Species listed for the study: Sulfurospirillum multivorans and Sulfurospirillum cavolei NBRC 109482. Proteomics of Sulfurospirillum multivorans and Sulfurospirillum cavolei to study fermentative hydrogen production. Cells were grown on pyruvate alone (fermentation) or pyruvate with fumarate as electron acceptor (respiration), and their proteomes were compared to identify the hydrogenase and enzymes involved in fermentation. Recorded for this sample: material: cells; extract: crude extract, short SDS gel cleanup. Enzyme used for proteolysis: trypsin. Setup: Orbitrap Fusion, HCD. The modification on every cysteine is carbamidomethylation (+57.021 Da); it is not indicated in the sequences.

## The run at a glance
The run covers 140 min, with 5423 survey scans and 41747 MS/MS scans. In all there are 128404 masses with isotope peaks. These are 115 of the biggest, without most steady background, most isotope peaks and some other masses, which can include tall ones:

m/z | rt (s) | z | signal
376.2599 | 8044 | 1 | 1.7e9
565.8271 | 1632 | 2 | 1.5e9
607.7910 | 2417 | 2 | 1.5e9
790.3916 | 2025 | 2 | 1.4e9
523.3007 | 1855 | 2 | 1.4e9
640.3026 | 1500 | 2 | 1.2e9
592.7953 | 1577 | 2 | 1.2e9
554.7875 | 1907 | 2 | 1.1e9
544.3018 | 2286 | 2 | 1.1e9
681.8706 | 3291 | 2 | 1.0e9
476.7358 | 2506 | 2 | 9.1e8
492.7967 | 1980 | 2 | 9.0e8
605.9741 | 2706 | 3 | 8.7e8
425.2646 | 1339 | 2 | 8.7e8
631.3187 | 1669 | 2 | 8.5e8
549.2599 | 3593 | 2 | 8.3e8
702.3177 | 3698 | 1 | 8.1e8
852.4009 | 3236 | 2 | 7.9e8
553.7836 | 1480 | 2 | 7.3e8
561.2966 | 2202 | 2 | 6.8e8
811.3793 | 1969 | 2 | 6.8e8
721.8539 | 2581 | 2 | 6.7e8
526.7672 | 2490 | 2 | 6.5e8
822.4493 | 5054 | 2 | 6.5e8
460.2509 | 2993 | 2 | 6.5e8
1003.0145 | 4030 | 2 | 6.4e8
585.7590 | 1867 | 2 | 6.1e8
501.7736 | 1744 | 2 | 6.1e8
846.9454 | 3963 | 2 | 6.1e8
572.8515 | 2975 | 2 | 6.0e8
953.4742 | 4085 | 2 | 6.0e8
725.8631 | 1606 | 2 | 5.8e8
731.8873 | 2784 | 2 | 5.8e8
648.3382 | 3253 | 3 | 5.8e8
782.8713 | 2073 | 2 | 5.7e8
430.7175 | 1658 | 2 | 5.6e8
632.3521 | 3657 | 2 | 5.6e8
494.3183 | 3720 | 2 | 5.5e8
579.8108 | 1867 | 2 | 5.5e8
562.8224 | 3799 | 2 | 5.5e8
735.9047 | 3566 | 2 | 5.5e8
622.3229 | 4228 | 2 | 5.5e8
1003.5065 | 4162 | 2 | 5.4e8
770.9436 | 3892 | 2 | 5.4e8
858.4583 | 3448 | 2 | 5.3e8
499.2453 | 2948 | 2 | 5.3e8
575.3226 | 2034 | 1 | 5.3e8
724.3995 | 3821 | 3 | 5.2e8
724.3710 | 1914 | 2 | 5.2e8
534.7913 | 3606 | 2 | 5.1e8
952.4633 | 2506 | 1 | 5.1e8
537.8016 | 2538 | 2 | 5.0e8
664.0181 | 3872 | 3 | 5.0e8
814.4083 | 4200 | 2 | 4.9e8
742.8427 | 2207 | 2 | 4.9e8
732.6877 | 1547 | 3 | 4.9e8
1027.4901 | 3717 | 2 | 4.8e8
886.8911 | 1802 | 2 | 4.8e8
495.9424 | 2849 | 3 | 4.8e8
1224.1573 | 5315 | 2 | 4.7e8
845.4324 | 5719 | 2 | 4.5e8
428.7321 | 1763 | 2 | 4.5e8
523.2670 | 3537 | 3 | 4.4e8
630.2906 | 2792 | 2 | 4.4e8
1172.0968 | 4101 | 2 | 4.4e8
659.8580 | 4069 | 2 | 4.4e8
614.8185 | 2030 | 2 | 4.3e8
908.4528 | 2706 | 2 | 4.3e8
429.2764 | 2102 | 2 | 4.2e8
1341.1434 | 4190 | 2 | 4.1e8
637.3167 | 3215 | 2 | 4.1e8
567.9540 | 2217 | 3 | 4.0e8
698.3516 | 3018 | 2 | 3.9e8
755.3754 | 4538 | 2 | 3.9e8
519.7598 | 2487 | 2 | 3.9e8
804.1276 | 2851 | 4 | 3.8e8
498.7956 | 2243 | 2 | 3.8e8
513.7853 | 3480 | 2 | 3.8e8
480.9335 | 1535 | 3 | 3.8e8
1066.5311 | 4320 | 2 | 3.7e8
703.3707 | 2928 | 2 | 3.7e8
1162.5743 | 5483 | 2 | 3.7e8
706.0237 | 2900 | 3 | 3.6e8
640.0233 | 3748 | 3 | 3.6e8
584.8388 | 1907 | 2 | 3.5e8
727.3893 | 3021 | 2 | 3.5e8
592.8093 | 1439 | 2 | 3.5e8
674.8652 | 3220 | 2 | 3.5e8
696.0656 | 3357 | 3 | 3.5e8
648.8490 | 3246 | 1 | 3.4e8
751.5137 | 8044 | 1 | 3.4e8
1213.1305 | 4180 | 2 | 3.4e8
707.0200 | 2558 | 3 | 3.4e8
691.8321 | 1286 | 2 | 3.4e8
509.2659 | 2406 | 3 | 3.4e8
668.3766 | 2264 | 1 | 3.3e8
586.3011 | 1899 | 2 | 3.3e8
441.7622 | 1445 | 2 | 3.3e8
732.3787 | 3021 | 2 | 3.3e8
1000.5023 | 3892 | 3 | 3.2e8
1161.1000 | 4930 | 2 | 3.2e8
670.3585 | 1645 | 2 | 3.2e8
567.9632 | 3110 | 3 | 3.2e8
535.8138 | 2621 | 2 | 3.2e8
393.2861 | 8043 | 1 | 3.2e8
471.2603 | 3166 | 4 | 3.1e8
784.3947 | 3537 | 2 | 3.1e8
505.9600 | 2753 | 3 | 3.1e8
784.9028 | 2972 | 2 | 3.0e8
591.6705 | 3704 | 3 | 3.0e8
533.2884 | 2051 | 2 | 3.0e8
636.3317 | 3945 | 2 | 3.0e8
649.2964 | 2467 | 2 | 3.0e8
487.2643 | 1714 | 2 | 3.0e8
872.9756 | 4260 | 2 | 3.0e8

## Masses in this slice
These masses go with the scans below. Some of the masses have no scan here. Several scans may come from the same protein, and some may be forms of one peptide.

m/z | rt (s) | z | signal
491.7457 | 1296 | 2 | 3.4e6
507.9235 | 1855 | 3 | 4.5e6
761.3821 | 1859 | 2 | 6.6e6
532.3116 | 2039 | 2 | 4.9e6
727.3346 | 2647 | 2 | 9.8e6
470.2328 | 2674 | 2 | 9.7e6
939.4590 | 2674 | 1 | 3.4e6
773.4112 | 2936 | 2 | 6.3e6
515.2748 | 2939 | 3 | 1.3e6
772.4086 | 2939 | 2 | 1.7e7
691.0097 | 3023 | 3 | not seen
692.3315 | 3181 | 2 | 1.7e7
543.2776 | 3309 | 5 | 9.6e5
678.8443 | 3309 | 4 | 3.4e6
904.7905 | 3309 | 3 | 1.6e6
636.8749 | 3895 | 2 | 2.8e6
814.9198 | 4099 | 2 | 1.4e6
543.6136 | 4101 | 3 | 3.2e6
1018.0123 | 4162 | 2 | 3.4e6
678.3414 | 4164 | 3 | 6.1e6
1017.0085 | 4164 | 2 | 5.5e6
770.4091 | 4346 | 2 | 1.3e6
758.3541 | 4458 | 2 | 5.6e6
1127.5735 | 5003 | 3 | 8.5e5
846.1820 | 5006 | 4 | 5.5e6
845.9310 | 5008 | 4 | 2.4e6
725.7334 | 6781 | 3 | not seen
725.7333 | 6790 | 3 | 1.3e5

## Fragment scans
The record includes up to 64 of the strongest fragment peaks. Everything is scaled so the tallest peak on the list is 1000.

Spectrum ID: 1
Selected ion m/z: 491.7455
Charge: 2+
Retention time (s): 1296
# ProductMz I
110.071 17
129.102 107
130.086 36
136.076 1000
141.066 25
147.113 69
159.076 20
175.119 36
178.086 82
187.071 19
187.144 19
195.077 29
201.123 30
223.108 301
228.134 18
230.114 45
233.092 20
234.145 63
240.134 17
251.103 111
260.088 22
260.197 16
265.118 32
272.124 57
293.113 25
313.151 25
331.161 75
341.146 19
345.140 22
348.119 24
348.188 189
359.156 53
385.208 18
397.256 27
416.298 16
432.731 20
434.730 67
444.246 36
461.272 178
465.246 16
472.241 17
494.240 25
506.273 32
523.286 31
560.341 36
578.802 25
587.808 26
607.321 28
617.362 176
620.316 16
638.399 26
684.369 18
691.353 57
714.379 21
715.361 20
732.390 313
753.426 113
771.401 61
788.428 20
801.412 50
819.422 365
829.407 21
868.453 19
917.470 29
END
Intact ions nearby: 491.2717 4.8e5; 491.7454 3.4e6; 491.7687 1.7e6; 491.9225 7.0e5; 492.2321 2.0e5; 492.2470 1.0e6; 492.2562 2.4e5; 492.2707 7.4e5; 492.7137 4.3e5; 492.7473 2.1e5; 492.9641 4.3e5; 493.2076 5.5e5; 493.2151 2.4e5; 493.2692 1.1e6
Proposed peptide: YSN[Deamidated]GVINSK, probability 0.99
Fragment annotation:
Imm-Y 136.08
y_8 819.42
y_7 732.39
a_2 223.11
y_3 348.19
y_4 461.27
y_6 617.36
b_2 251.10
y_1-H2O 129.10
y_3-NH3 331.16
y_1 147.11
y_2 234.15
int. N[Deamidated]GV 272.12
int. SN[Deamidated]GV 359.16
y_8-H2O 801.41
y_1-NH3 130.09
y_4-NH3 444.25
y_5 560.34
b_3-H2O 348.12
int. SN[Deamidated]G 260.09
y_7-H2O 714.38
b_2-H2O 233.09
y_7-NH3 715.36
int. IN 228.13
int. N[Deamidated]GVI 385.21

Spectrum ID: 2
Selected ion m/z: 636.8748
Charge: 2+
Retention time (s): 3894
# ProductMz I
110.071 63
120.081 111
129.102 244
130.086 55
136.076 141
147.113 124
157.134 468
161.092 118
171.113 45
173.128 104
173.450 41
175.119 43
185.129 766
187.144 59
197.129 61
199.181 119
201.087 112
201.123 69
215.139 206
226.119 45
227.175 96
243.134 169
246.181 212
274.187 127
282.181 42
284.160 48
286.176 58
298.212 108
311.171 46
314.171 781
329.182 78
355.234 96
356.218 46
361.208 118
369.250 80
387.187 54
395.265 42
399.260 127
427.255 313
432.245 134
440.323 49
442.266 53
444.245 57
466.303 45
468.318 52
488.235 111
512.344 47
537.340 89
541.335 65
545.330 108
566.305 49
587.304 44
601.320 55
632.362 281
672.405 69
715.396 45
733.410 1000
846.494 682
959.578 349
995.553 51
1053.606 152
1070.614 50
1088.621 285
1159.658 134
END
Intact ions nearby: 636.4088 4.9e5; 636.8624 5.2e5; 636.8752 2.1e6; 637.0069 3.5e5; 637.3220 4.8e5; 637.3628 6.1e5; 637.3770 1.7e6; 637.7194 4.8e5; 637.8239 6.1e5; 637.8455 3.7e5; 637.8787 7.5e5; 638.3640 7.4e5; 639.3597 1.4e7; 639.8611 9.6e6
Proposed peptide: LAELITSLADVK, probability 0.99
Fragment annotation:
y_7 733.41
b_3 314.17
b_2 185.13
y_8 846.49
a_2 157.13
y_9 959.58
b_4 427.26
y_10 1088.62
y_6 632.36
y_1-H2O 129.10
y_2 246.18
int. IT 215.14
int. EL 243.13
y_11 1159.66
y_4 432.25
a_4 399.26
y_1 147.11
int. LI-CO 199.18
y_3 361.21
int. AE 201.09
y_5 545.33
int. SL-CO 173.13
int. LI 227.18
int. SL 201.12
int. IT-H2O 197.13
int. IT-CO 187.14
a_3 286.18
y_1-NH3 130.09
int. SLAD 387.19
y_10-H2O 1070.61
int. ELI 356.22
y_7-H2O 715.40

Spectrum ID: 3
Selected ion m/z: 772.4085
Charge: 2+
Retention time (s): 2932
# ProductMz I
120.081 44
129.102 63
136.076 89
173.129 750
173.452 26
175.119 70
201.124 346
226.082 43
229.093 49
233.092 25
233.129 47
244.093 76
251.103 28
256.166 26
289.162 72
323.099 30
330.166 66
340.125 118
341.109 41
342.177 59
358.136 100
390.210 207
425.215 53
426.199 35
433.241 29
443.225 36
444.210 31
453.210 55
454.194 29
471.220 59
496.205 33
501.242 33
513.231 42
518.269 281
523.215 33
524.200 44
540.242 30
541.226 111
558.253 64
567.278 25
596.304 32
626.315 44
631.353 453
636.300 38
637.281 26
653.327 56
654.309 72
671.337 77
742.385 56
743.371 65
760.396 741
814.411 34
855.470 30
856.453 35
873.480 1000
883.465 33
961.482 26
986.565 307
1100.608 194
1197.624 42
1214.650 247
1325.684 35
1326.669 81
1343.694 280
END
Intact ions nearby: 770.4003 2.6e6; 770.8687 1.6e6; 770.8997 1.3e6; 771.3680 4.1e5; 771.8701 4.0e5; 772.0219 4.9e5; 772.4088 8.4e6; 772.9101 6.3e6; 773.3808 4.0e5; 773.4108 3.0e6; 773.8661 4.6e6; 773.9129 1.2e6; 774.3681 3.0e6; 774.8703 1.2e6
Proposed peptide: TVENNLLELQTNR, probability 0.99
Fragment annotation:
y_7 873.48
a_2 173.13
y_6 760.40
y_5 631.35
b_2 201.12
y_8 986.57
y_4 518.27
y_11 1343.69
y_10 1214.65
y_3 390.21
y_9 1100.61
int. ENN-H2O 340.13
b_5-NH3 541.23
int. ENN 358.14
y_11-NH3 1326.67
b_6 671.34
int. EN 244.09
y_2 289.16
b_6-NH3 654.31
y_1 175.12
b_3 330.17
y_6-NH3 743.37
b_5 558.25
int. NNL 342.18
int. ENNL 471.22
y_6-H2O 742.39
b_6-H2O 653.33
int. NN 229.09
int. EN-H2O 226.08
y_10-NH3 1197.62
y_7-NH3 856.45
b_4-H2O 426.20
y_11-H2O 1325.68
y_4-NH3 501.24
b_4 444.21
b_5-H2O 540.24
y_7-H2O 855.47

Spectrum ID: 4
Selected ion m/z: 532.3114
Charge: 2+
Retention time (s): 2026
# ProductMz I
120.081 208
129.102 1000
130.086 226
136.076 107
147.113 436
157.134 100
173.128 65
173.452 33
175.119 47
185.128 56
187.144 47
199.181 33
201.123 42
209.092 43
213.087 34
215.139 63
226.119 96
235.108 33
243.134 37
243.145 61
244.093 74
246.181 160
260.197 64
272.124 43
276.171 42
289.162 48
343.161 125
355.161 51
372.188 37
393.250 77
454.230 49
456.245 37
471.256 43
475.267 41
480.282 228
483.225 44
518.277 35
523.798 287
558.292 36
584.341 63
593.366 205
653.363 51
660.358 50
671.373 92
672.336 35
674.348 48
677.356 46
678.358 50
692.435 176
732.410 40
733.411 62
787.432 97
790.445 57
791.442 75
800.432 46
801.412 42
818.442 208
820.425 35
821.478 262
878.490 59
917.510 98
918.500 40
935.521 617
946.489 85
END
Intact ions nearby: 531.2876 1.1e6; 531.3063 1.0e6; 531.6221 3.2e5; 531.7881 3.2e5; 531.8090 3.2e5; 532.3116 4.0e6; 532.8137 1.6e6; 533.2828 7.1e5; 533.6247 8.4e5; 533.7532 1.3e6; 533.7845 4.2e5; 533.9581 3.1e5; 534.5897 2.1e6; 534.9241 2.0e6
Proposed peptide: KNEVISFVK, probability 0.99
Fragment annotation:
y_1-H2O 129.10
y_8 935.52
y_1 147.11
parent-NH3^2+ 523.80
y_7 821.48
y_4 480.28
y_1-NH3 130.09
b_7 818.44
Imm-F 120.08
y_5 593.37
y_6 692.44
y_2 246.18
int. NEV 343.16
b_8 917.51
b_2-NH3 226.12
b_6 671.37
y_3 393.25
int. NE 244.09
int. IS-CO 173.13
b_5 584.34
b_2 243.15
a_7 790.45
b_6-H2O 653.36
b_3-NH3 355.16
b_4-NH3 454.23
b_7-H2O 800.43
b_4 471.26
int. IS 201.12
b_7-NH3 801.41
y_8-NH3 918.50
b_3 372.19
int. NEVI 456.25
int. SF 235.11

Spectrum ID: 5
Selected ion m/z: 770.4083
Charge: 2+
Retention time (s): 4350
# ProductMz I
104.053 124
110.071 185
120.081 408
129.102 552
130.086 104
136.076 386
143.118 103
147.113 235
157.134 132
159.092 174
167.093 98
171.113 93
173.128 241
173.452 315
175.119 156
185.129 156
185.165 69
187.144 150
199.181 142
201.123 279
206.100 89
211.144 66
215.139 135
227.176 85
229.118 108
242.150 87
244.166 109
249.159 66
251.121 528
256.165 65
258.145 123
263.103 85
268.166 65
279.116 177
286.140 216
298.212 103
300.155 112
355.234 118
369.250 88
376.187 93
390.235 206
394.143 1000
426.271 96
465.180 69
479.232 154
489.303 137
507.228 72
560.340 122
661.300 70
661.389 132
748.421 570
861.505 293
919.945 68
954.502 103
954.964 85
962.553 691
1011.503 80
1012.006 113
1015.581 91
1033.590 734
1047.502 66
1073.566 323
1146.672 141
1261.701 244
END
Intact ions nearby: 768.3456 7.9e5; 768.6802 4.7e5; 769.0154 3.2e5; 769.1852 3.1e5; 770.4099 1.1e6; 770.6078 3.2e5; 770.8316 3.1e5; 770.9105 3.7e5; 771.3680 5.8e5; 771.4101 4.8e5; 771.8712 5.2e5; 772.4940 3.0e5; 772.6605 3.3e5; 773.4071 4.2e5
Proposed peptide: MFDIATISTAVGSVK, probability 0.99
Fragment annotation:
b_3 394.14
y_11 1033.59
y_10 962.55
y_8 748.42
y_1-H2O 129.10
a_2 251.12
Imm-F 120.08
y_9 861.51
int. IS 201.12
y_13 1261.70
int. IS-CO 173.13
y_1 147.11
y_4 390.24
b_2 279.12
int. IA 185.13
a_4 479.23
int. TI-CO 187.14
y_12 1146.67
y_5 489.30
int. TI 215.14
int. IA-CO 157.13
y_7 661.39
Imm-M 104.05
y_6 560.34
int. DIA 300.16
int. DI 229.12
y_1-NH3 130.09
int. AV-CO 143.12
int. FDI 376.19
int. AV 171.11
y_11-H2O 1015.58
int. FD 263.10
b_4 507.23
b_6-H2O 661.30

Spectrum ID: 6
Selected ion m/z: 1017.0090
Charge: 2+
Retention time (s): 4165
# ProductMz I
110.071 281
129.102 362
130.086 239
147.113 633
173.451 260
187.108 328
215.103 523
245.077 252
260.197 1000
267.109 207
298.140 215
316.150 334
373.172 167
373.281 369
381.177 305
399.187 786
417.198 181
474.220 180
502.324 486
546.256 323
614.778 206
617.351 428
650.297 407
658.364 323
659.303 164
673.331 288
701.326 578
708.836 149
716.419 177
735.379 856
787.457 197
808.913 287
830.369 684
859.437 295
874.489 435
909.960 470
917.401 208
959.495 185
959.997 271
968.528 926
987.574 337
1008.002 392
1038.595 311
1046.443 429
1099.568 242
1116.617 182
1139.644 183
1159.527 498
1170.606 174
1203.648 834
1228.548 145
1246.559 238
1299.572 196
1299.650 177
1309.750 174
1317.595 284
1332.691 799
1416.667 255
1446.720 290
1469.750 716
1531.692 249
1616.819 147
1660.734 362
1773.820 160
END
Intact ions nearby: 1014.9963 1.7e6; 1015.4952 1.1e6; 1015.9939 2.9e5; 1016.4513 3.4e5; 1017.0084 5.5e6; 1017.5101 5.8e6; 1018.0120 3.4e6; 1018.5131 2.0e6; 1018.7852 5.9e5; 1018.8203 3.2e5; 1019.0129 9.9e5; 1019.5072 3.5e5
Proposed peptide: DVTTFHESELSAVDEILK, probability 0.99
Fragment annotation:
y_2 260.20
y_13^2+ 735.38
y_11 1203.65
y_12 1332.69
b_4-H2O 399.19
y_13 1469.75
b_7 830.37
y_1 147.11
b_6 701.33
b_2 215.10
b_10 1159.53
y_4 502.32
y_16^2+ 909.96
y_8 874.49
b_9 1046.44
y_5 617.35
b_12-H2O^2+ 650.30
parent-H2O^2+ 1008.00
y_3 373.28
b_15 1660.73
y_1-H2O 129.10
y_9 987.57
b_3 316.15
a_2 187.11
b_5-H2O 546.26
y_15^2+ 859.44
a_6 673.33
y_14^2+ 808.91
b_12 1317.60
Imm-H 110.07
y_17^2+ 13C 960.00
b_13 1416.67
int. DE 245.08
b_14 1531.69
y_1-NH3 130.09
b_11 1246.56
b_3-H2O 298.14
b_8 917.40
int. HE 267.11
b_11-H2O^2+ 614.78
y_7 787.46
y_17^2+ 959.50
y_10 1116.62
b_4 417.20
y_6 716.42
int. SAVD 373.17
b_12^2+ 659.30
b_16 1773.82
b_13^2+ 708.84
y_14 1616.82
b_11-H2O 1228.55

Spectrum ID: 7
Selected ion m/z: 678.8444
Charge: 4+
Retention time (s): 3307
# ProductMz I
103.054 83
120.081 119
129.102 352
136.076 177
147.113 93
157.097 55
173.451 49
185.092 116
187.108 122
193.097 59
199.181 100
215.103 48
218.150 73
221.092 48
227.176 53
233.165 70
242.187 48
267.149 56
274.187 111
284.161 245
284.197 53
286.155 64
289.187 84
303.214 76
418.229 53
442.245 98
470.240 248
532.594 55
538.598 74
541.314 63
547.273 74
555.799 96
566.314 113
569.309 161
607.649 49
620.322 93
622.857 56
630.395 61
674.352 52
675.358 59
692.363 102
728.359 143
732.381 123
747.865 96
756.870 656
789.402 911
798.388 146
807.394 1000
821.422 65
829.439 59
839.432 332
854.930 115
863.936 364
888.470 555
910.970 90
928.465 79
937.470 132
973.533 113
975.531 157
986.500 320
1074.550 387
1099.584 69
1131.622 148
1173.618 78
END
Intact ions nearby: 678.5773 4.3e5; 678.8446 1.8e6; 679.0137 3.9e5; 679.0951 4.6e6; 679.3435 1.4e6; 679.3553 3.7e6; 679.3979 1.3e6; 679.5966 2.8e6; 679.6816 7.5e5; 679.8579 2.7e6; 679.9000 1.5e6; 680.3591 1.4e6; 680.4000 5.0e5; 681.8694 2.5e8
Proposed peptide: LKGYETFFLTGTDEHGQKIEEAAK, probability 0.99
Fragment annotation:
y_15^2+ 807.39
y_14^2+ 756.87
b_19-H2O^2+ 1074.55
y_16^2+ 863.94
y_1-H2O 129.10
b_7 839.43
b_8 986.50
Imm-Y 136.08
y_15-H2O^2+ 798.39
y_13^2+ 728.36
y_17^2+ 937.47
Imm-F 120.08
y_16-H2O^2+ 854.93
y_9 973.53
b_6 692.36
y_14-H2O^2+ 747.87
y_10^2+ 555.80
y_1 147.11
y_11^2+ 620.32
y_3 289.19
y_17-H2O^2+ 928.47
y_5 547.27
y_15^3+ 538.60
y_2 218.15
b_9 1099.58
b_7-H2O 821.42
int. GY-CO 193.10
y_4 418.23
b_2 242.19
int. GY 221.09
Further peaks fit a co-eluting peptide: SPVWVGGGAAFGPR, charge 2, m/z 679.35; its peaks: b_2 185.09, b_3 284.16, b_4 470.24, b_5 569.31, y_7 675.36, y_8 732.38, y_9 789.40, y_10 888.47, y_12 1173.62

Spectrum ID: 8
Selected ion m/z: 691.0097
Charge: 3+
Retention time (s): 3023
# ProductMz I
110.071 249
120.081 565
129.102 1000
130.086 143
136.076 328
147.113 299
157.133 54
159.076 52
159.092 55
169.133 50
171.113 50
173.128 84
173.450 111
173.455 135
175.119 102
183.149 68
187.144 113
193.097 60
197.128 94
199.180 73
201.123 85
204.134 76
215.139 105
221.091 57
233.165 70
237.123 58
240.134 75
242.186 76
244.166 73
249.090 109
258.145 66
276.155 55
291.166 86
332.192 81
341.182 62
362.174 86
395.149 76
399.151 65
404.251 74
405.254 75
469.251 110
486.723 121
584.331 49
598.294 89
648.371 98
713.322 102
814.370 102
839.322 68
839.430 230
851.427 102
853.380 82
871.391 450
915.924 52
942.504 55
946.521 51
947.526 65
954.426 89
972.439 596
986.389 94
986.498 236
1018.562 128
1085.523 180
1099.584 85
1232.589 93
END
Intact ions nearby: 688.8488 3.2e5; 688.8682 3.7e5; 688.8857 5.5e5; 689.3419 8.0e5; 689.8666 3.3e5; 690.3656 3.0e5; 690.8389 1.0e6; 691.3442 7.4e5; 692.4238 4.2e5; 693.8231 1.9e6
Compared with scan 7, the neutral mass is about 641.34 Da lighter. Recurring here: that scan's b_2, b_7, b_8, b_9 and y_1. Moved by the same mass, divided by the ion's charge: scan 7's y_9 to 332.19 (y_3 here), y_15^2+ to 486.72 (y_9^2+ here).
Proposed peptide: LKGYETFFLTGTDEHGQK, probability 0.99
Fragment annotation:
y_1-H2O 129.10
y_9 972.44
Imm-F 120.08
y_8 871.39
Imm-Y 136.08
y_1 147.11
Imm-H 110.07
b_8 986.50
b_7 839.43
y_10 1085.52
y_1-NH3 130.09
y_9^2+ 486.72
int. LT-CO 187.14
y_4 469.25
int. LT 215.14
y_6 713.32
y_7 814.37
int. LT-H2O 197.13
y_11 1232.59
y_9-H2O 954.43
y_5 598.29
b_9 1099.58
y_8-H2O 853.38
y_3 332.19
b_2 242.19
y_2-NH3 258.15
int. GY-CO 193.10
int. GY 221.09
int. TG 159.08

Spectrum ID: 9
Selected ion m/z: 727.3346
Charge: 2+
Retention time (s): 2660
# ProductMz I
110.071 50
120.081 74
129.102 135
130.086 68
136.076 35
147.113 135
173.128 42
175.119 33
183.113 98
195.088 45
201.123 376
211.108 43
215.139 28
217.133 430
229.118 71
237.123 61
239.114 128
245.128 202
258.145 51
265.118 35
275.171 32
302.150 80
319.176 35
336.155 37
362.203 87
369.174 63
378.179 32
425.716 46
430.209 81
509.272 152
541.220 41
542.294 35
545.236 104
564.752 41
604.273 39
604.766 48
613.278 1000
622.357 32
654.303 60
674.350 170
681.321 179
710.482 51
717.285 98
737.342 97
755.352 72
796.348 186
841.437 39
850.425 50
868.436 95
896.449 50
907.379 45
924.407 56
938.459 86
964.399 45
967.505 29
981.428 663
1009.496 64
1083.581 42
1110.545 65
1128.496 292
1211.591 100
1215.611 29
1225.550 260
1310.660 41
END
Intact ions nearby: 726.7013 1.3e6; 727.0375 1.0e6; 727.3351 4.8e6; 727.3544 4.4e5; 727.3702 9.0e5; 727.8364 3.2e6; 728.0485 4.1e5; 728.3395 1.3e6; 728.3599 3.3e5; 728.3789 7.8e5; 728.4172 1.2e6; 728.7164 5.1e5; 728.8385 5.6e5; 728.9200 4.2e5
Proposed peptide: EVPFGQDGDFSQK, probability 0.99
Fragment annotation:
y_11^2+ 613.28
y_9 981.43
int. PF-CO 217.13
a_2 201.12
y_10 1128.50
y_11 1225.55
int. PF 245.13
y_7 796.35
y_6 681.32
y_4 509.27
y_1 147.11
y_1-H2O 129.10
int. PFGQD 545.24
y_3 362.20
int. PFGQ 430.21
int. PFG 302.15
Imm-F 120.08
b_2 229.12
y_1-NH3 130.09
y_12-NH3^2+ 654.30
y_8 924.41
y_2-NH3 258.15
y_11-NH3^2+ 604.77
y_9-NH3 964.40
y_8-NH3 907.38
b_2-H2O 211.11
y_10^2+ 564.75
y_11-H2O^2+ 604.27
y_2 275.17
Further peaks fit a co-eluting peptide: THGMNITIVTTASNDKEAFK, charge 3, m/z 726.70; its peaks: b_2 239.11, b_5 541.22, y_5 622.36, b_7 755.35, b_8 868.44, y_8 938.46, b_9 967.51, y_9 1009.50, y_10 1110.55, y_11 1211.59, y_12 1310.66

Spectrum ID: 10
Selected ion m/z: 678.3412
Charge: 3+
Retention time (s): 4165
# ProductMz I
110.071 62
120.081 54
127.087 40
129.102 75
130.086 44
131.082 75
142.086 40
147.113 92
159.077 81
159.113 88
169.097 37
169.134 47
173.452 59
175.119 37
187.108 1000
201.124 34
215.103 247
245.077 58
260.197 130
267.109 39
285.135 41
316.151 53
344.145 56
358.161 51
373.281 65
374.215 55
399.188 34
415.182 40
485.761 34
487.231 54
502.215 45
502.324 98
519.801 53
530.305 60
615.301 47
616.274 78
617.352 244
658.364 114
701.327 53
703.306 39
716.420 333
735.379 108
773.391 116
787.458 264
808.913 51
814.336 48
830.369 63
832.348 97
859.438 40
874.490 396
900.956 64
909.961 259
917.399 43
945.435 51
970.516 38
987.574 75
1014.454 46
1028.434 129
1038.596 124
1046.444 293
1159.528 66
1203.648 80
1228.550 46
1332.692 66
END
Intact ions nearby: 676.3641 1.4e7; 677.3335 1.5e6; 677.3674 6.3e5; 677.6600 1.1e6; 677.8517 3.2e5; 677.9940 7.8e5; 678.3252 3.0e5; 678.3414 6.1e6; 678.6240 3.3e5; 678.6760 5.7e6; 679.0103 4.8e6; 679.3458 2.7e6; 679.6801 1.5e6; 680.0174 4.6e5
The same neutral mass as scan 6, at another charge and at about the same time. Recurring here: that scan's y_8, y_9, y_11, y_12, y_13^2+, y_14^2+, y_15^2+ and y_16^2+.
Proposed peptide: DVTTFHESELSAVDEILK, probability 0.99
Fragment annotation:
a_2 187.11
y_8 874.49
y_6 716.42
b_9 1046.44
y_7 787.46
y_16^2+ 909.96
b_2 215.10
y_5 617.35
y_2 260.20
b_9-H2O 1028.43
y_13^2+ 735.38
y_4 502.32
y_1 147.11
int. SA 159.08
y_11 1203.65
y_1-H2O 129.10
int. SA-CO 131.08
y_9 987.57
b_10 1159.53
y_12 1332.69
y_3 373.28
y_16-H2O^2+ 900.96
b_7 830.37
Imm-H 110.07
int. DE 245.08
int. VDE 344.15
Imm-F 120.08
int. TTFH 487.23
b_3 316.15
b_6 701.33
y_14^2+ 808.91
int. DEI 358.16
b_11-H2O 1228.55
y_1-NH3 130.09
b_8 917.40
int. FH 285.14
y_15^2+ 859.44
int. AVDE 415.18
int. HE 267.11
int. VT 201.12
b_4-H2O 399.19

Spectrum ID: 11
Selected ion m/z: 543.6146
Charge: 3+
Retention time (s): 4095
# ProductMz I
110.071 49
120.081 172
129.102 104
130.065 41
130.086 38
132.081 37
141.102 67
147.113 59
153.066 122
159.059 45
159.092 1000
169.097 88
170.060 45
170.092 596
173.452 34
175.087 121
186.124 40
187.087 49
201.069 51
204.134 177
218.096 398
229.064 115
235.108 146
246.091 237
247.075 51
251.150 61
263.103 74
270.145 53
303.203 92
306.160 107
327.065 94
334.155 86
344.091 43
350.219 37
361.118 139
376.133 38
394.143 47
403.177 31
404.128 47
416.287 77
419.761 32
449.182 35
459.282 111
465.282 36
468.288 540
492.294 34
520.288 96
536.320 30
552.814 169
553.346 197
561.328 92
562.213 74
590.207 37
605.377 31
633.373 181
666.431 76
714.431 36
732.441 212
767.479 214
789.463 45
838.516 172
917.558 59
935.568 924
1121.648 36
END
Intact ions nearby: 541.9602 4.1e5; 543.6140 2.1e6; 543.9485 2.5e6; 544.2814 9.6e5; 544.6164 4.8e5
Proposed peptide: NMDFWPATIHLVGK, probability 0.99
Fragment annotation:
Imm-W 159.09
y_9 935.57
y_9^2+ 468.29
a_2 218.10
b_2 246.09
y_7 767.48
y_5 553.35
int. PATIHL 633.37
y_2 204.13
y_8 838.52
Imm-F 120.08
y_10-NH3^2+ 552.81
int. DF-CO 235.11
b_3 361.12
b_2-NH3 229.06
y_9-H2O^2+ 459.28
int. FW-CO 306.16
y_1-H2O 129.10
int. PATIH 520.29
y_3 303.20
y_10^2+ 561.33
int. PA 169.10
int. FW 334.16
y_4 416.29
y_6 666.43
int. DF 263.10
int. PA-CO 141.10
int. IH 251.15
y_9-H2O 917.56
y_1 147.11
int. PAT 270.15
int. MD 247.08
Imm-H 110.07
int. MDF 394.14
b_3-NH3 344.09
y_2-H2O 186.12
y_1-NH3 130.09
int. HLV 350.22
y_10 1121.65
int. TIHL 465.28
int. DFW 449.18
y_8^2+ 419.76
y_5-NH3 536.32

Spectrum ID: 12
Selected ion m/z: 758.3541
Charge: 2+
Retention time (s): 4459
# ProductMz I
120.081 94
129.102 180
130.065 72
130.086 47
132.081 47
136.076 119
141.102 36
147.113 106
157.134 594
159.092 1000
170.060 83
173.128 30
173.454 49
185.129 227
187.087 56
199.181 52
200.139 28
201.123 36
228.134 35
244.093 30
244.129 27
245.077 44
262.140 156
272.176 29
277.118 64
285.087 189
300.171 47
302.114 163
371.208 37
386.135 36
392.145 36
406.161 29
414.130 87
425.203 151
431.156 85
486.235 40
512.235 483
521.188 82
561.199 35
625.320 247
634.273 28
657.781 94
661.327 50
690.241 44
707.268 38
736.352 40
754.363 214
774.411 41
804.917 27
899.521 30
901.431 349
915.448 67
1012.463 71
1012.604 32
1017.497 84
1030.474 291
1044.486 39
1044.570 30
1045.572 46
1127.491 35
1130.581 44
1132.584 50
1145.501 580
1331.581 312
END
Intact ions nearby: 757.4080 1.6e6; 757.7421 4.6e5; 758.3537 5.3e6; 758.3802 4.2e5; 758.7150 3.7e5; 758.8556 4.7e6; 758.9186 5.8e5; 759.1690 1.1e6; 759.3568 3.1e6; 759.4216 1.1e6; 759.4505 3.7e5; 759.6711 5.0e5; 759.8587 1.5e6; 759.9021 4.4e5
Proposed peptide: ALWDEFEISYDK, probability 0.99
Fragment annotation:
Imm-W 159.09
a_2 157.13
y_9 1145.50
y_4 512.24
y_7 901.43
y_10 1331.58
y_8 1030.47
y_5 625.32
b_2 185.13
y_6 754.36
y_1-H2O 129.10
int. WD 302.11
y_2 262.14
y_3 425.20
Imm-Y 136.08
y_1 147.11
y_10-NH3^2+ 657.78
Imm-F 120.08
int. WDE 431.16
int. DEFE 521.19
y_8-H2O 1012.46
int. EF 277.12
y_1-NH3 130.09
int. LW 300.17
int. DE 245.08
b_4 486.24
y_6-H2O 736.35
b_3 371.21
int. DEF 392.15
int. IS 201.12
y_9-H2O 1127.49
int. IS-CO 173.13
int. LW-CO 272.18
int. EFE 406.16
y_2-H2O 244.13
Further peaks fit a co-eluting peptide: SDLKDQIDEVLDQLNDREK, charge 3, m/z 758.38; its peaks: y_5 661.33, y_6 774.41, b_8 915.45, y_8 1017.50, b_9 1044.49, y_9 1130.58

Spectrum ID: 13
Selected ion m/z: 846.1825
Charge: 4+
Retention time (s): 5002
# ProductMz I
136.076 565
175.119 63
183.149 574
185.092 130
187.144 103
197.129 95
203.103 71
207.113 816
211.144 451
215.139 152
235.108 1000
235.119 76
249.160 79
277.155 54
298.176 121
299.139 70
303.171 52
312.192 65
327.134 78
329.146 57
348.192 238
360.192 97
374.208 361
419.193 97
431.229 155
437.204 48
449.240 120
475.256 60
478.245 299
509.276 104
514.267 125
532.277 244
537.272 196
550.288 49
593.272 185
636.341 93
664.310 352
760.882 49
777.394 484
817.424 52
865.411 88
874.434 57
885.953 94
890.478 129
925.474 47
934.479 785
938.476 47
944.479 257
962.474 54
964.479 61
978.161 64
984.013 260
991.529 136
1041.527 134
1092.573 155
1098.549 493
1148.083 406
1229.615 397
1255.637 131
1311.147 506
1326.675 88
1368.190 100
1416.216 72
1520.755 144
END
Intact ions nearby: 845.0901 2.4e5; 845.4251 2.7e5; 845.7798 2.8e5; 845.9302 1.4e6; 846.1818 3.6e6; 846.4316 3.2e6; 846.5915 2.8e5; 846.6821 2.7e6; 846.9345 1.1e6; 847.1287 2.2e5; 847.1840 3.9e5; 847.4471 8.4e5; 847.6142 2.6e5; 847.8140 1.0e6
Proposed peptide: AYITTPIYYVNDVPHIGHAYTTIIADTMAR with an M+1 precursor, probability 0.99
Fragment annotation:
b_2 235.11
a_2 207.11
y_17^2+ 934.48
int. PI-CO 183.15
Imm-Y 136.08
y_23^2+ 1311.15
y_20^2+ 1098.55
y_7 777.39
int. PI 211.14
y_21^2+ 1148.08
y_22^2+ 1229.62
int. PIY 374.21
y_6 664.31
y_4 478.25
y_18^2+ 984.01
y_25^3+ 944.48
b_5-H2O 532.28
b_3 348.19
int. PIYY 537.27
y_5 593.27
b_4-H2O 431.23
y_10 1092.57
int. IT 215.14
y_14 1520.76
y_9 991.53
y_19^2+ 1041.53
y_11 1255.64
int. TT-H2O 185.09
y_8 890.48
b_4 449.24
int. IT-CO 187.14
int. VP 197.13
y_16^2+ 885.95
int. PIYYV 636.34
y_12 1326.68
int. YI-CO 249.16
int. YY 327.13
int. PH 235.12
y_25^2+ 1416.22
int. TT 203.10
int. YY-CO 299.14
int. TPI 312.19
y_26^3+ 978.16
y_1 175.12
int. TPIY 475.26
b_15^2+ 874.43
int. VND 329.15
int. YI 277.16
y_15^2+ 817.42
y_14^2+ 760.88
b_5 550.29
int. AYTT 437.20
y_17-H2O^2+ 925.47

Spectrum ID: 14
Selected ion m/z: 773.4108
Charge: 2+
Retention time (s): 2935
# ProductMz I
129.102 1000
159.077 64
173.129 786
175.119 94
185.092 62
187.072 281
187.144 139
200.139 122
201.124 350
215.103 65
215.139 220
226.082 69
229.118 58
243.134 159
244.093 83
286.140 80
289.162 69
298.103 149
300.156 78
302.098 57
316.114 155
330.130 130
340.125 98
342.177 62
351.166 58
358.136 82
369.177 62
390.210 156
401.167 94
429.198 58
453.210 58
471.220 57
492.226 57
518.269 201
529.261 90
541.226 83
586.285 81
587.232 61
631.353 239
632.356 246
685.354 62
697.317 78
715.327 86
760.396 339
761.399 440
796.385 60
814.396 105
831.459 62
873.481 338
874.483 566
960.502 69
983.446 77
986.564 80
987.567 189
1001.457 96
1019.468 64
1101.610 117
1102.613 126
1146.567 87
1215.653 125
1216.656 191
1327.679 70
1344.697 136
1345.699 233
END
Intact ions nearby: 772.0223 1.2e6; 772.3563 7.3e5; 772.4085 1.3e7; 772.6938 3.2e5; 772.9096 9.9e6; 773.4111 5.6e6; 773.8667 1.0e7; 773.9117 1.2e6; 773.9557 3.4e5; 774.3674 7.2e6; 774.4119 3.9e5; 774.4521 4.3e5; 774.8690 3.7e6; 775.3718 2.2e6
Proposed peptide: TVENNLLELQTNR with an M+2 precursor, probability 0.65; TVENN[Deamidated]LLELQTNR with an M+1 precursor, probability 0.25; TVEN[Deamidated]NLLELQTNR with an M+1 precursor, probability 0.10
A deamidated peptide is hard to tell from a heavier isotope of the unmodified one.
Fragment annotation (first sequence):
a_2 173.13
y_7 13C 874.48
y_6 13C 761.40
b_2 201.12
y_6 760.40
y_7 873.48
y_5 13C 632.36
y_5 631.35
y_4 518.27
y_8 13C 987.57
y_3 390.21
int. ENN-H2O 340.13
y_1 175.12
b_5-NH3 541.23
int. ENN 358.14
y_8 986.56
y_2 289.16
int. NNL 342.18
int. ENNL 471.22

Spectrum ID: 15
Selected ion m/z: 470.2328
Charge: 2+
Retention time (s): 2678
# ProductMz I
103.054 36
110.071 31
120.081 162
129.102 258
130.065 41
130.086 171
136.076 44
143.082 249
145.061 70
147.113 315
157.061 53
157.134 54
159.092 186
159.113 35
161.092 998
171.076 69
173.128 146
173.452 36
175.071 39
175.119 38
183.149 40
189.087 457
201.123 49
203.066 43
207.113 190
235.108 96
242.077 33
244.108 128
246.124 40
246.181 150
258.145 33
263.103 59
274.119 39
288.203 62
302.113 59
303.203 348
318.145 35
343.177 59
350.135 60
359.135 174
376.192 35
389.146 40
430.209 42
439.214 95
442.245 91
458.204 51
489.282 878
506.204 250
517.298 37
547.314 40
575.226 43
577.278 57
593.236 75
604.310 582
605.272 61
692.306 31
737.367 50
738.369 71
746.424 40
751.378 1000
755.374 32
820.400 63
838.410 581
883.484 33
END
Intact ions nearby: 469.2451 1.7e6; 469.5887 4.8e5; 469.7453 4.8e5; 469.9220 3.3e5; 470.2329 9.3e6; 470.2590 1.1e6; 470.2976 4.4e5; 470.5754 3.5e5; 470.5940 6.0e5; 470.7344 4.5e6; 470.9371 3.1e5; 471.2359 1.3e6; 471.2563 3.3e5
Proposed peptide: TSFDWGVK, probability 0.99
Fragment annotation:
y_6 751.38
a_2 161.09
y_4 489.28
y_5 604.31
y_7 838.41
b_2 189.09
y_3 303.20
y_1 147.11
y_1-H2O 129.10
int. FDWG 506.20
int. SF-CO 207.11
Imm-W 159.09
int. DWG 359.14
y_1-NH3 130.09
Imm-F 120.08
y_2 246.18
int. WG 244.11
int. SF 235.11
b_2-H2O 171.08
y_7-H2O 820.40
int. SFD 350.14
int. FD 263.10
int. WGV 343.18
int. DW 302.11
int. DWGV 458.20
int. DW-CO 274.12
b_3-H2O 318.15
y_6^2+ 376.19

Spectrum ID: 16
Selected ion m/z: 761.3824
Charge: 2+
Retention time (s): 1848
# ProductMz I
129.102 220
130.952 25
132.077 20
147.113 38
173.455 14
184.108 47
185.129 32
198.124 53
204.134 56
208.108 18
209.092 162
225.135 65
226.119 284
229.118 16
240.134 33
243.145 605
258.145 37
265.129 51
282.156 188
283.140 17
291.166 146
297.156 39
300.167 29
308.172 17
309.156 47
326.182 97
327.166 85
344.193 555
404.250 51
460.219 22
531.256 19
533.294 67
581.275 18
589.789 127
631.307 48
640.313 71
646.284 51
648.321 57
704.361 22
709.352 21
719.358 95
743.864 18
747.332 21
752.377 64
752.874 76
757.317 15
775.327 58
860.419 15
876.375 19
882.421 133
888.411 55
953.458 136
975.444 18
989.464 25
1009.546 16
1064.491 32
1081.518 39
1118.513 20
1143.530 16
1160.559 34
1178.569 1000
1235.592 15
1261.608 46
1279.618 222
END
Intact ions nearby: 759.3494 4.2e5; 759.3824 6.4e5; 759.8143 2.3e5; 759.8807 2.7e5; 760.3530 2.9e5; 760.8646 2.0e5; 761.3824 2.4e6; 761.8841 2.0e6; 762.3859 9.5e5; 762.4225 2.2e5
Proposed peptide: NKTPQAYADEISGK, probability 0.99
Fragment annotation:
y_11 1178.57
b_2 243.15
b_3 344.19
b_2-NH3 226.12
y_12 1279.62
y_1-H2O 129.10
y_3 291.17
y_9 953.46
y_8 882.42
y_11^2+ 589.79
b_3-H2O 326.18
y_7 719.36
b_3-NH3 327.17
parent-NH3^2+ 752.87
y_12^2+ 640.31
y_5 533.29
b_2-H2O 225.14
parent-H2O^2+ 752.38
y_6 648.32
y_2 204.13
y_4 404.25
int. PQAYAD 646.28
y_12-H2O^2+ 631.31
y_12-H2O 1261.61
y_10 1081.52
int. PQA 297.16
y_1 147.11
int. ISG 258.15
y_11-H2O 1160.56
int. ISG-H2O 240.13
y_10-NH3 1064.49
b_9 989.46
int. PQAY 460.22
y_13^2+ 704.36
b_10 1118.51
int. PQAYA 531.26
y_11-NH3^2+ 581.28

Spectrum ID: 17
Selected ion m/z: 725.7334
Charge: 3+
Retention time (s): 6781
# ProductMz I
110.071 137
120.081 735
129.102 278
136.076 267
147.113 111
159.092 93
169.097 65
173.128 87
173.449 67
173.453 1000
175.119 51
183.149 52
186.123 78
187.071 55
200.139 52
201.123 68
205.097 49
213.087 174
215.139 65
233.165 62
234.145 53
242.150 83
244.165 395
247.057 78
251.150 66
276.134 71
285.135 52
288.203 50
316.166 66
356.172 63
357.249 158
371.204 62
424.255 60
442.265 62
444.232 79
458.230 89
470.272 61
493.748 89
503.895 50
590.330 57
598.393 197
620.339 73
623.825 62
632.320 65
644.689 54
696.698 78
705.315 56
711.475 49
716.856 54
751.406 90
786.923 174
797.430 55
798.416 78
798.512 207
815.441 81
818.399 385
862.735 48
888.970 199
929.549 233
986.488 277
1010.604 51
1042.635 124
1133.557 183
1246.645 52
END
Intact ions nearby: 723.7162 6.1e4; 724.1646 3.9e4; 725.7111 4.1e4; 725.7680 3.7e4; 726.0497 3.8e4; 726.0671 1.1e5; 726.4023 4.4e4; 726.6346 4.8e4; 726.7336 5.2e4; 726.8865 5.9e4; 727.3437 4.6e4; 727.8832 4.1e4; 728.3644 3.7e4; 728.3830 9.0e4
Proposed peptide: FHAIYWPAFLMSLGLALPK, probability 0.99
Fragment annotation:
Imm-F 120.08
y_2 244.17
b_6 818.40
y_1-H2O 129.10
b_8 986.49
Imm-Y 136.08
y_9 929.55
y_8 798.51
y_6 598.39
b_9 1133.56
y_3 357.25
Imm-H 110.07
y_10 1042.64
y_1 147.11
Imm-W 159.09
b_8^2+ 493.75
b_7^2+ 458.23
int. SL-CO 173.13
int. GLA 242.15
int. SL 201.12
int. PAF 316.17
int. PA 169.10
b_5 632.32
b_3 356.17
b_10^2+ 623.83
b_2 285.14
b_10 1246.65
y_7 711.48

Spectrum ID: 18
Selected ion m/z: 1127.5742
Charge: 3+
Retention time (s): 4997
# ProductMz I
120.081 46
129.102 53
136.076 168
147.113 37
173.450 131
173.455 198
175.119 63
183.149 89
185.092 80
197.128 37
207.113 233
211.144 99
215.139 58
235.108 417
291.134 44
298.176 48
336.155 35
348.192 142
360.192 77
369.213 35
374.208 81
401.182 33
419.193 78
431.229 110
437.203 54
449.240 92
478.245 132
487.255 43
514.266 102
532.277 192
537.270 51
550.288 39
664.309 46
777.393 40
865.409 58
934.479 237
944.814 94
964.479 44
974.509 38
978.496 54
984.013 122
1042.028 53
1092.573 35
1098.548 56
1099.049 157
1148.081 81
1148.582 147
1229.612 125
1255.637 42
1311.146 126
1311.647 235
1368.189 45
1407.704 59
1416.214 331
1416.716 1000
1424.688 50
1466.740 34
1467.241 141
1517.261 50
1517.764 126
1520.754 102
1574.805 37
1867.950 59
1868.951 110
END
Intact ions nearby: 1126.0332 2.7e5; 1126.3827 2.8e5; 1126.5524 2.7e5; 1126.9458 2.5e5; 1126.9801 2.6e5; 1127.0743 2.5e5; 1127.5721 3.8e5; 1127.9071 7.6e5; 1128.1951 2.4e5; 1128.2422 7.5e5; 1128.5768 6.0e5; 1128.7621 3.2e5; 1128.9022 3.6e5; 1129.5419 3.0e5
Proposed peptide: AYITTPIYYVNDVPHIGHAYTTIIADTMAR, probability 0.99
Fragment annotation:
y_25^2+ 13C 1416.72
b_2 235.11
y_25^2+ 1416.21
y_17^2+ 934.48
y_23^2+ 13C 1311.65
a_2 207.11
b_5-H2O 532.28
Imm-Y 136.08
y_21^2+ 13C 1148.58
b_3 348.19
y_4 478.25
y_23^2+ 1311.15
y_27^2+ 13C 1517.76
y_22^2+ 1229.61
y_18^2+ 984.01
y_17 13C 1868.95
b_4-H2O 431.23
y_14 1520.75
int. PI 211.14
b_4 449.24
int. PI-CO 183.15
int. PIY 374.21
y_21^2+ 1148.08
y_1 175.12
y_25-NH3^2+ 1407.70
y_17 1867.95
int. IT 215.14
y_20^2+ 1098.55
int. AYTT 437.20
int. PIYY 537.27
y_27^2+ 1517.26
y_6 664.31
y_11 1255.64
y_7 777.39
b_5 550.29
int. VP 197.13
int. AYT 336.16
y_10 1092.57
y_26^2+ 1466.74

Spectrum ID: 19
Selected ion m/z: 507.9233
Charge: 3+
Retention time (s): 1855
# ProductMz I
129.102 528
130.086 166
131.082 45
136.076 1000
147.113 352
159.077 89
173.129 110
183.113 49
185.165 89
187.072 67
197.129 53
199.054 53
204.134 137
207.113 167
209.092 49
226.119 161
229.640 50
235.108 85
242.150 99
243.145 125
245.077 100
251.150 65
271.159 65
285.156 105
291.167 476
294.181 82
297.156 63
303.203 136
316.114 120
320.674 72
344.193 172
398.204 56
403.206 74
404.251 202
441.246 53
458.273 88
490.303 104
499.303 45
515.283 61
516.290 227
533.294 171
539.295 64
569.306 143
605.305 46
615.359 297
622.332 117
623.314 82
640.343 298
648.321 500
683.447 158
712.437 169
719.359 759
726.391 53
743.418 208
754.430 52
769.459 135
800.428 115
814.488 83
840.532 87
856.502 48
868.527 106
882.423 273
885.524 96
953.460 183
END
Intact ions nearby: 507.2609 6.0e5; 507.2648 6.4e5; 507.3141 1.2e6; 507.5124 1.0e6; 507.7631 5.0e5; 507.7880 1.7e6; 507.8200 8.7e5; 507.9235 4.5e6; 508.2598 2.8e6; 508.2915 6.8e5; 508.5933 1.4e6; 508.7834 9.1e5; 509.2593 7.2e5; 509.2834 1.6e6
The same neutral mass as scan 16, in a different charge state and at about the same time. The peaks in common include that scan's y_2, y_3, y_4, y_5, y_6, y_7, y_8 and y_9.
Proposed peptide: NKTPQAYADEISGK, probability 0.99
Fragment annotation:
Imm-Y 136.08
y_7 719.36
y_1-H2O 129.10
y_6 648.32
y_3 291.17
y_1 147.11
b_6 640.34
y_8 882.42
y_4 404.25
y_9 953.46
b_3 344.19
y_5 533.29
int. AY-CO 207.11
y_1-NH3 130.09
b_2-NH3 226.12
b_5 569.31
y_2 204.13
b_2 243.15
int. ADE 316.11
b_6-H2O 622.33
b_5^2+ 285.16
int. DE 245.08
int. AY 235.11
b_6-NH3 623.31
b_6^2+ 320.67
int. AD 187.07
int. PQA 297.16
y_5-H2O 515.28
int. TPQA 398.20
b_4 441.25
Further peaks fit a co-eluting peptide: SALQVINNR, charge 2, m/z 507.79; its peaks: b_2 159.08, y_3 403.21, y_4 516.29, y_5 615.36, y_6 743.42, y_7 856.50

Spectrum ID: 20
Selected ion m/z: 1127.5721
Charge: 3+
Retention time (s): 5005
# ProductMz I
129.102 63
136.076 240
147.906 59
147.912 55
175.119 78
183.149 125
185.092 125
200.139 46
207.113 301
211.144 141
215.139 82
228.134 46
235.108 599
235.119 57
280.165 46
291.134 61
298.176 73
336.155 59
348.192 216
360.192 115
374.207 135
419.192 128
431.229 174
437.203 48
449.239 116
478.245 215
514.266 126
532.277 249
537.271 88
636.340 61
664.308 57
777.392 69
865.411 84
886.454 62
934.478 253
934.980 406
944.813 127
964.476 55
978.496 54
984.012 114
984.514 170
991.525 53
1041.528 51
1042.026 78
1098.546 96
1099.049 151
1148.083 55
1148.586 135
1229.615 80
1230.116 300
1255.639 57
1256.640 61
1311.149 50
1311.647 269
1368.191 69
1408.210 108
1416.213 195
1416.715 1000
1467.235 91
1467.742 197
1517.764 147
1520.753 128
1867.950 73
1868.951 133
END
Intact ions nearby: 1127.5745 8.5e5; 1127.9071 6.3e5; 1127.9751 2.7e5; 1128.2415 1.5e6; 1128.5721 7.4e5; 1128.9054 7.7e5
The same precursor as scan 18 and at about the same time. Recurring here: scan 18's y_17, y_17^2+, y_18^2+, y_20^2+, y_21^2+, y_22^2+, y_23^2+ and y_25^2+.
Proposed peptide: AYITTPIYYVNDVPHIGHAYTTIIADTMAR, probability 0.99
Fragment annotation:
b_2 235.11
y_17^2+ 13C 934.98
a_2 207.11
y_17^2+ 934.48
b_5-H2O 532.28
Imm-Y 136.08
b_3 348.19
y_4 478.25
y_25^2+ 1416.21
b_4-H2O 431.23
y_18^2+ 13C 984.51
y_20^2+ 13C 1099.05
y_21^2+ 13C 1148.59
int. PIY 374.21
y_17 13C 1868.95
y_14 1520.75
b_4 449.24
y_18^2+ 984.01
y_20^2+ 1098.55
int. PIYY 537.27
y_22^2+ 1229.62
y_19^2+ 13C 1042.03
y_1 175.12
y_17 1867.95
y_7 777.39
int. PIYYV 636.34
y_11 13C 1256.64
int. AYT 336.16
y_6 664.31
y_11 1255.64
y_21^2+ 1148.08
y_9 991.53
y_19^2+ 1041.53
y_23^2+ 1311.15
int. AYTT 437.20

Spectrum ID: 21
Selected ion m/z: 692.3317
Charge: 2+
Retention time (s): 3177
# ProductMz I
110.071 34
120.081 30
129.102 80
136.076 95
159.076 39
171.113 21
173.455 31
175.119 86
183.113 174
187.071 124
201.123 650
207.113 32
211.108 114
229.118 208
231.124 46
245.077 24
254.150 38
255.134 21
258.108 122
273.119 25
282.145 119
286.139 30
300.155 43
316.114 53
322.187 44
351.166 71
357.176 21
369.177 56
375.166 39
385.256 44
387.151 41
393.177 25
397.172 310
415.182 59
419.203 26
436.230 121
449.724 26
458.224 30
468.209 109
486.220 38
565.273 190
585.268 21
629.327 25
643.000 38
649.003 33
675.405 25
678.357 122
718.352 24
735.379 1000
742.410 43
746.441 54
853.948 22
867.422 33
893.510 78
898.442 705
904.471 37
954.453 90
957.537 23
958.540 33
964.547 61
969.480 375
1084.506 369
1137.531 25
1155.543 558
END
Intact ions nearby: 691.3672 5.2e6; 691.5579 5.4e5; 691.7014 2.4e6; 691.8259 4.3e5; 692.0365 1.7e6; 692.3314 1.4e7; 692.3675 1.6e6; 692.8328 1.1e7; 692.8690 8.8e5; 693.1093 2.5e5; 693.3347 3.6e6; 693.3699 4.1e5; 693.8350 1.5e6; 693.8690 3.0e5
Proposed peptide: EVADAYGLENFR, probability 0.99
Fragment annotation:
y_6 735.38
y_7 898.44
a_2 201.12
y_10 1155.54
y_8 969.48
y_9 1084.51
b_4-H2O 397.17
b_2 229.12
y_4 565.27
int. AD 187.07
int. ADA 258.11
y_5 678.36
y_3 436.23
b_3-H2O 282.15
b_2-H2O 211.11
b_5-H2O 468.21
Imm-Y 136.08
y_1 175.12
b_4 415.18
y_2 322.19
b_3 300.16
b_5 486.22
Imm-F 120.08
a_5 458.22
int. VAD 286.14
y_3-NH3 419.20
y_7^2+ 449.72
y_10-H2O 1137.53
y_6-NH3 718.35
int. LEN 357.18
int. VA 171.11
Further peaks fit a co-eluting peptide: SANFAFATGGIVTK, charge 2, m/z 692.37; its peaks: b_2 159.08, b_3 273.12, y_7 675.41, y_8 746.44, y_9 893.51, y_10 964.55

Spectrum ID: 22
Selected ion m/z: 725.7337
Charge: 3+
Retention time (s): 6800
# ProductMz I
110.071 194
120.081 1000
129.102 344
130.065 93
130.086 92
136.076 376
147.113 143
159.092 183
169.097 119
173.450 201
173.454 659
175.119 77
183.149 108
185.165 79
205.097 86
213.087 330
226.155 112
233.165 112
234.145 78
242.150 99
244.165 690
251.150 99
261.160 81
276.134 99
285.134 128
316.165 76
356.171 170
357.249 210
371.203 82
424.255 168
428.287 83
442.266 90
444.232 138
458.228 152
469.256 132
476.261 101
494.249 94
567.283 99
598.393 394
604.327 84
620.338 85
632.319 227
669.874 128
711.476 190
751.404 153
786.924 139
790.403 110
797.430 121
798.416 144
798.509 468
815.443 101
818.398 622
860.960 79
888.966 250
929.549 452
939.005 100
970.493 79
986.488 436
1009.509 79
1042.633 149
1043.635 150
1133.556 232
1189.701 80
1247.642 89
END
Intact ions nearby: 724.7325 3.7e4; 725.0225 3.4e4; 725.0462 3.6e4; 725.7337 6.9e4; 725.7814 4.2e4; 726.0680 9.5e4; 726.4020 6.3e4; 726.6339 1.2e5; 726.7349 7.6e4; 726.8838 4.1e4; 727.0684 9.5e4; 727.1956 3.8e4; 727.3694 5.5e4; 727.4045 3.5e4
Same precursor as scan 17 and at about the same time. The peaks in common include that scan's y_1, y_2, y_3, y_6, y_7, y_8, y_9 and y_10.
Proposed peptide: FHAIYWPAFLMSLGLALPK, probability 0.99
Fragment annotation:
Imm-F 120.08
y_2 244.17
b_6 818.40
y_8 798.51
y_9 929.55
b_8 986.49
y_6 598.39
Imm-Y 136.08
y_1-H2O 129.10
b_9 1133.56
b_5 632.32
y_3 357.25
Imm-H 110.07
y_7 711.48
Imm-W 159.09
b_3 356.17
b_7^2+ 458.23
y_10 13C 1043.64
y_10 1042.63
y_1 147.11
b_4 469.26
b_2 285.13
int. PA 169.10
y_2-H2O 226.16
int. FL-CO 233.17
a_6 790.40
b_9^2+ 567.28
int. GLA 242.15
y_1-NH3 130.09
a_5 604.33
y_4 428.29
int. FL 261.16
y_11 1189.70
int. PAF 316.17

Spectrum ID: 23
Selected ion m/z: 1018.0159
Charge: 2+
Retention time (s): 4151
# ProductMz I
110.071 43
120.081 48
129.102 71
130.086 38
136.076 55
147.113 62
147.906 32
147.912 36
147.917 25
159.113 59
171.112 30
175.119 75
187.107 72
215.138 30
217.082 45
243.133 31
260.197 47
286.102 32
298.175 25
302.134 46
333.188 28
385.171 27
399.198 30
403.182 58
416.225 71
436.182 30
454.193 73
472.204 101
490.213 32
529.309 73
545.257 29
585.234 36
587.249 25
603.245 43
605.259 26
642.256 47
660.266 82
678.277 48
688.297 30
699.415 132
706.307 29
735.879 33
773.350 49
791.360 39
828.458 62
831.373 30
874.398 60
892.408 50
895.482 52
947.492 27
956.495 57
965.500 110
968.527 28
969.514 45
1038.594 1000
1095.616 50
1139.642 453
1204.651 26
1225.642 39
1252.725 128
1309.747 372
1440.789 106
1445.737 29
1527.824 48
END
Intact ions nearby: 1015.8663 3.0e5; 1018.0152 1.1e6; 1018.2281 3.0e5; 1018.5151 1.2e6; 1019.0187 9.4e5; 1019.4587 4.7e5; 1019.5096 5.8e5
Proposed peptide: DVTTFHESELSAVDEILK with an M+2 precursor, probability 0.25
Fragment annotation:
a_2 187.11
y_1-H2O 129.10
y_1 147.11
Imm-F 120.08
y_2 260.20
Imm-H 110.07
y_1-NH3 130.09

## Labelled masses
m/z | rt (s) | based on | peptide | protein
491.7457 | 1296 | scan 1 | YSN[Deamidated]GVINSK | metG
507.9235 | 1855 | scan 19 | NKTPQAYADEISGK | metG
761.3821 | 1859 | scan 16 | NKTPQAYADEISGK | metG
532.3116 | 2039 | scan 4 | KNEVISFVK | metG
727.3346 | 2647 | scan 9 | EVPFGQDGDFSQK | metG
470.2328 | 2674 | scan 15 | TSFDWGVK | metG
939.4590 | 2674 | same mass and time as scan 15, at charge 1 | TSFDWGVK | metG
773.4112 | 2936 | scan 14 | TVENNLLELQTNR with an M+2 precursor (uncertain) | metG
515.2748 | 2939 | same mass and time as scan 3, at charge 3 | TVENNLLELQTNR | metG
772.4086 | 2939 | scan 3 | TVENNLLELQTNR | metG
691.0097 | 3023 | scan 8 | LKGYETFFLTGTDEHGQK | metG
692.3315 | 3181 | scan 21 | EVADAYGLENFR | metG
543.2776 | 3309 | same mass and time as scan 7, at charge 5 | LKGYETFFLTGTDEHGQKIEEAAK | metG
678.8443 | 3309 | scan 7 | LKGYETFFLTGTDEHGQKIEEAAK | metG
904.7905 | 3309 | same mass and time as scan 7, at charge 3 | LKGYETFFLTGTDEHGQKIEEAAK | metG
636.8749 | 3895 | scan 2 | LAELITSLADVK | Uncharacterized protein (A0AA86ANU9)
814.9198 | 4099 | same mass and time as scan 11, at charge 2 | NMDFWPATIHLVGK | metG
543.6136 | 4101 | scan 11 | NMDFWPATIHLVGK | metG
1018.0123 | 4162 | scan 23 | DVTTFHESELSAVDEILK with an M+2 precursor (only a guess) | metG, if the peptide is right
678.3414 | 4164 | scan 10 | DVTTFHESELSAVDEILK | metG
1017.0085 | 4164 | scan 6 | DVTTFHESELSAVDEILK | metG
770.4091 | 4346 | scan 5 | MFDIATISTAVGSVK | Uncharacterized protein (A0AA86ANU9)
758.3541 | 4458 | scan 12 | ALWDEFEISYDK | metG
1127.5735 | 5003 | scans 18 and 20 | AYITTPIYYVNDVPHIGHAYTTIIADTMAR | metG
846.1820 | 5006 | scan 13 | AYITTPIYYVNDVPHIGHAYTTIIADTMAR with an M+1 precursor | metG
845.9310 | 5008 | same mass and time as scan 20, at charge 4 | AYITTPIYYVNDVPHIGHAYTTIIADTMAR | metG
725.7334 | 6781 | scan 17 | FHAIYWPAFLMSLGLALPK | metG
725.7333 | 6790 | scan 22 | FHAIYWPAFLMSLGLALPK | metG

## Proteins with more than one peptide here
- Scans 1, 3, 4, 6, 7, 8, 9, 10, 11, 12, 13, 14, 15, 16, 17, 18, 19, 20, 21 and 22: 14 peptides of Methionine--tRNA ligase (metG, A0AA86AME8). These scans cover residues 5-34, 38-61, 64-77, 80-91, 188-196, 207-214, 248-261, 266-284, 311-322, 328-340 and 368-407 of its 645 residues. Scan 23 may belong here too.
- Scans 2 and 5: 2 peptides of Uncharacterized protein (SMUL_3073, A0AA86ANU9). These scans cover residues 1-15 and 40-51 of its 143 residues.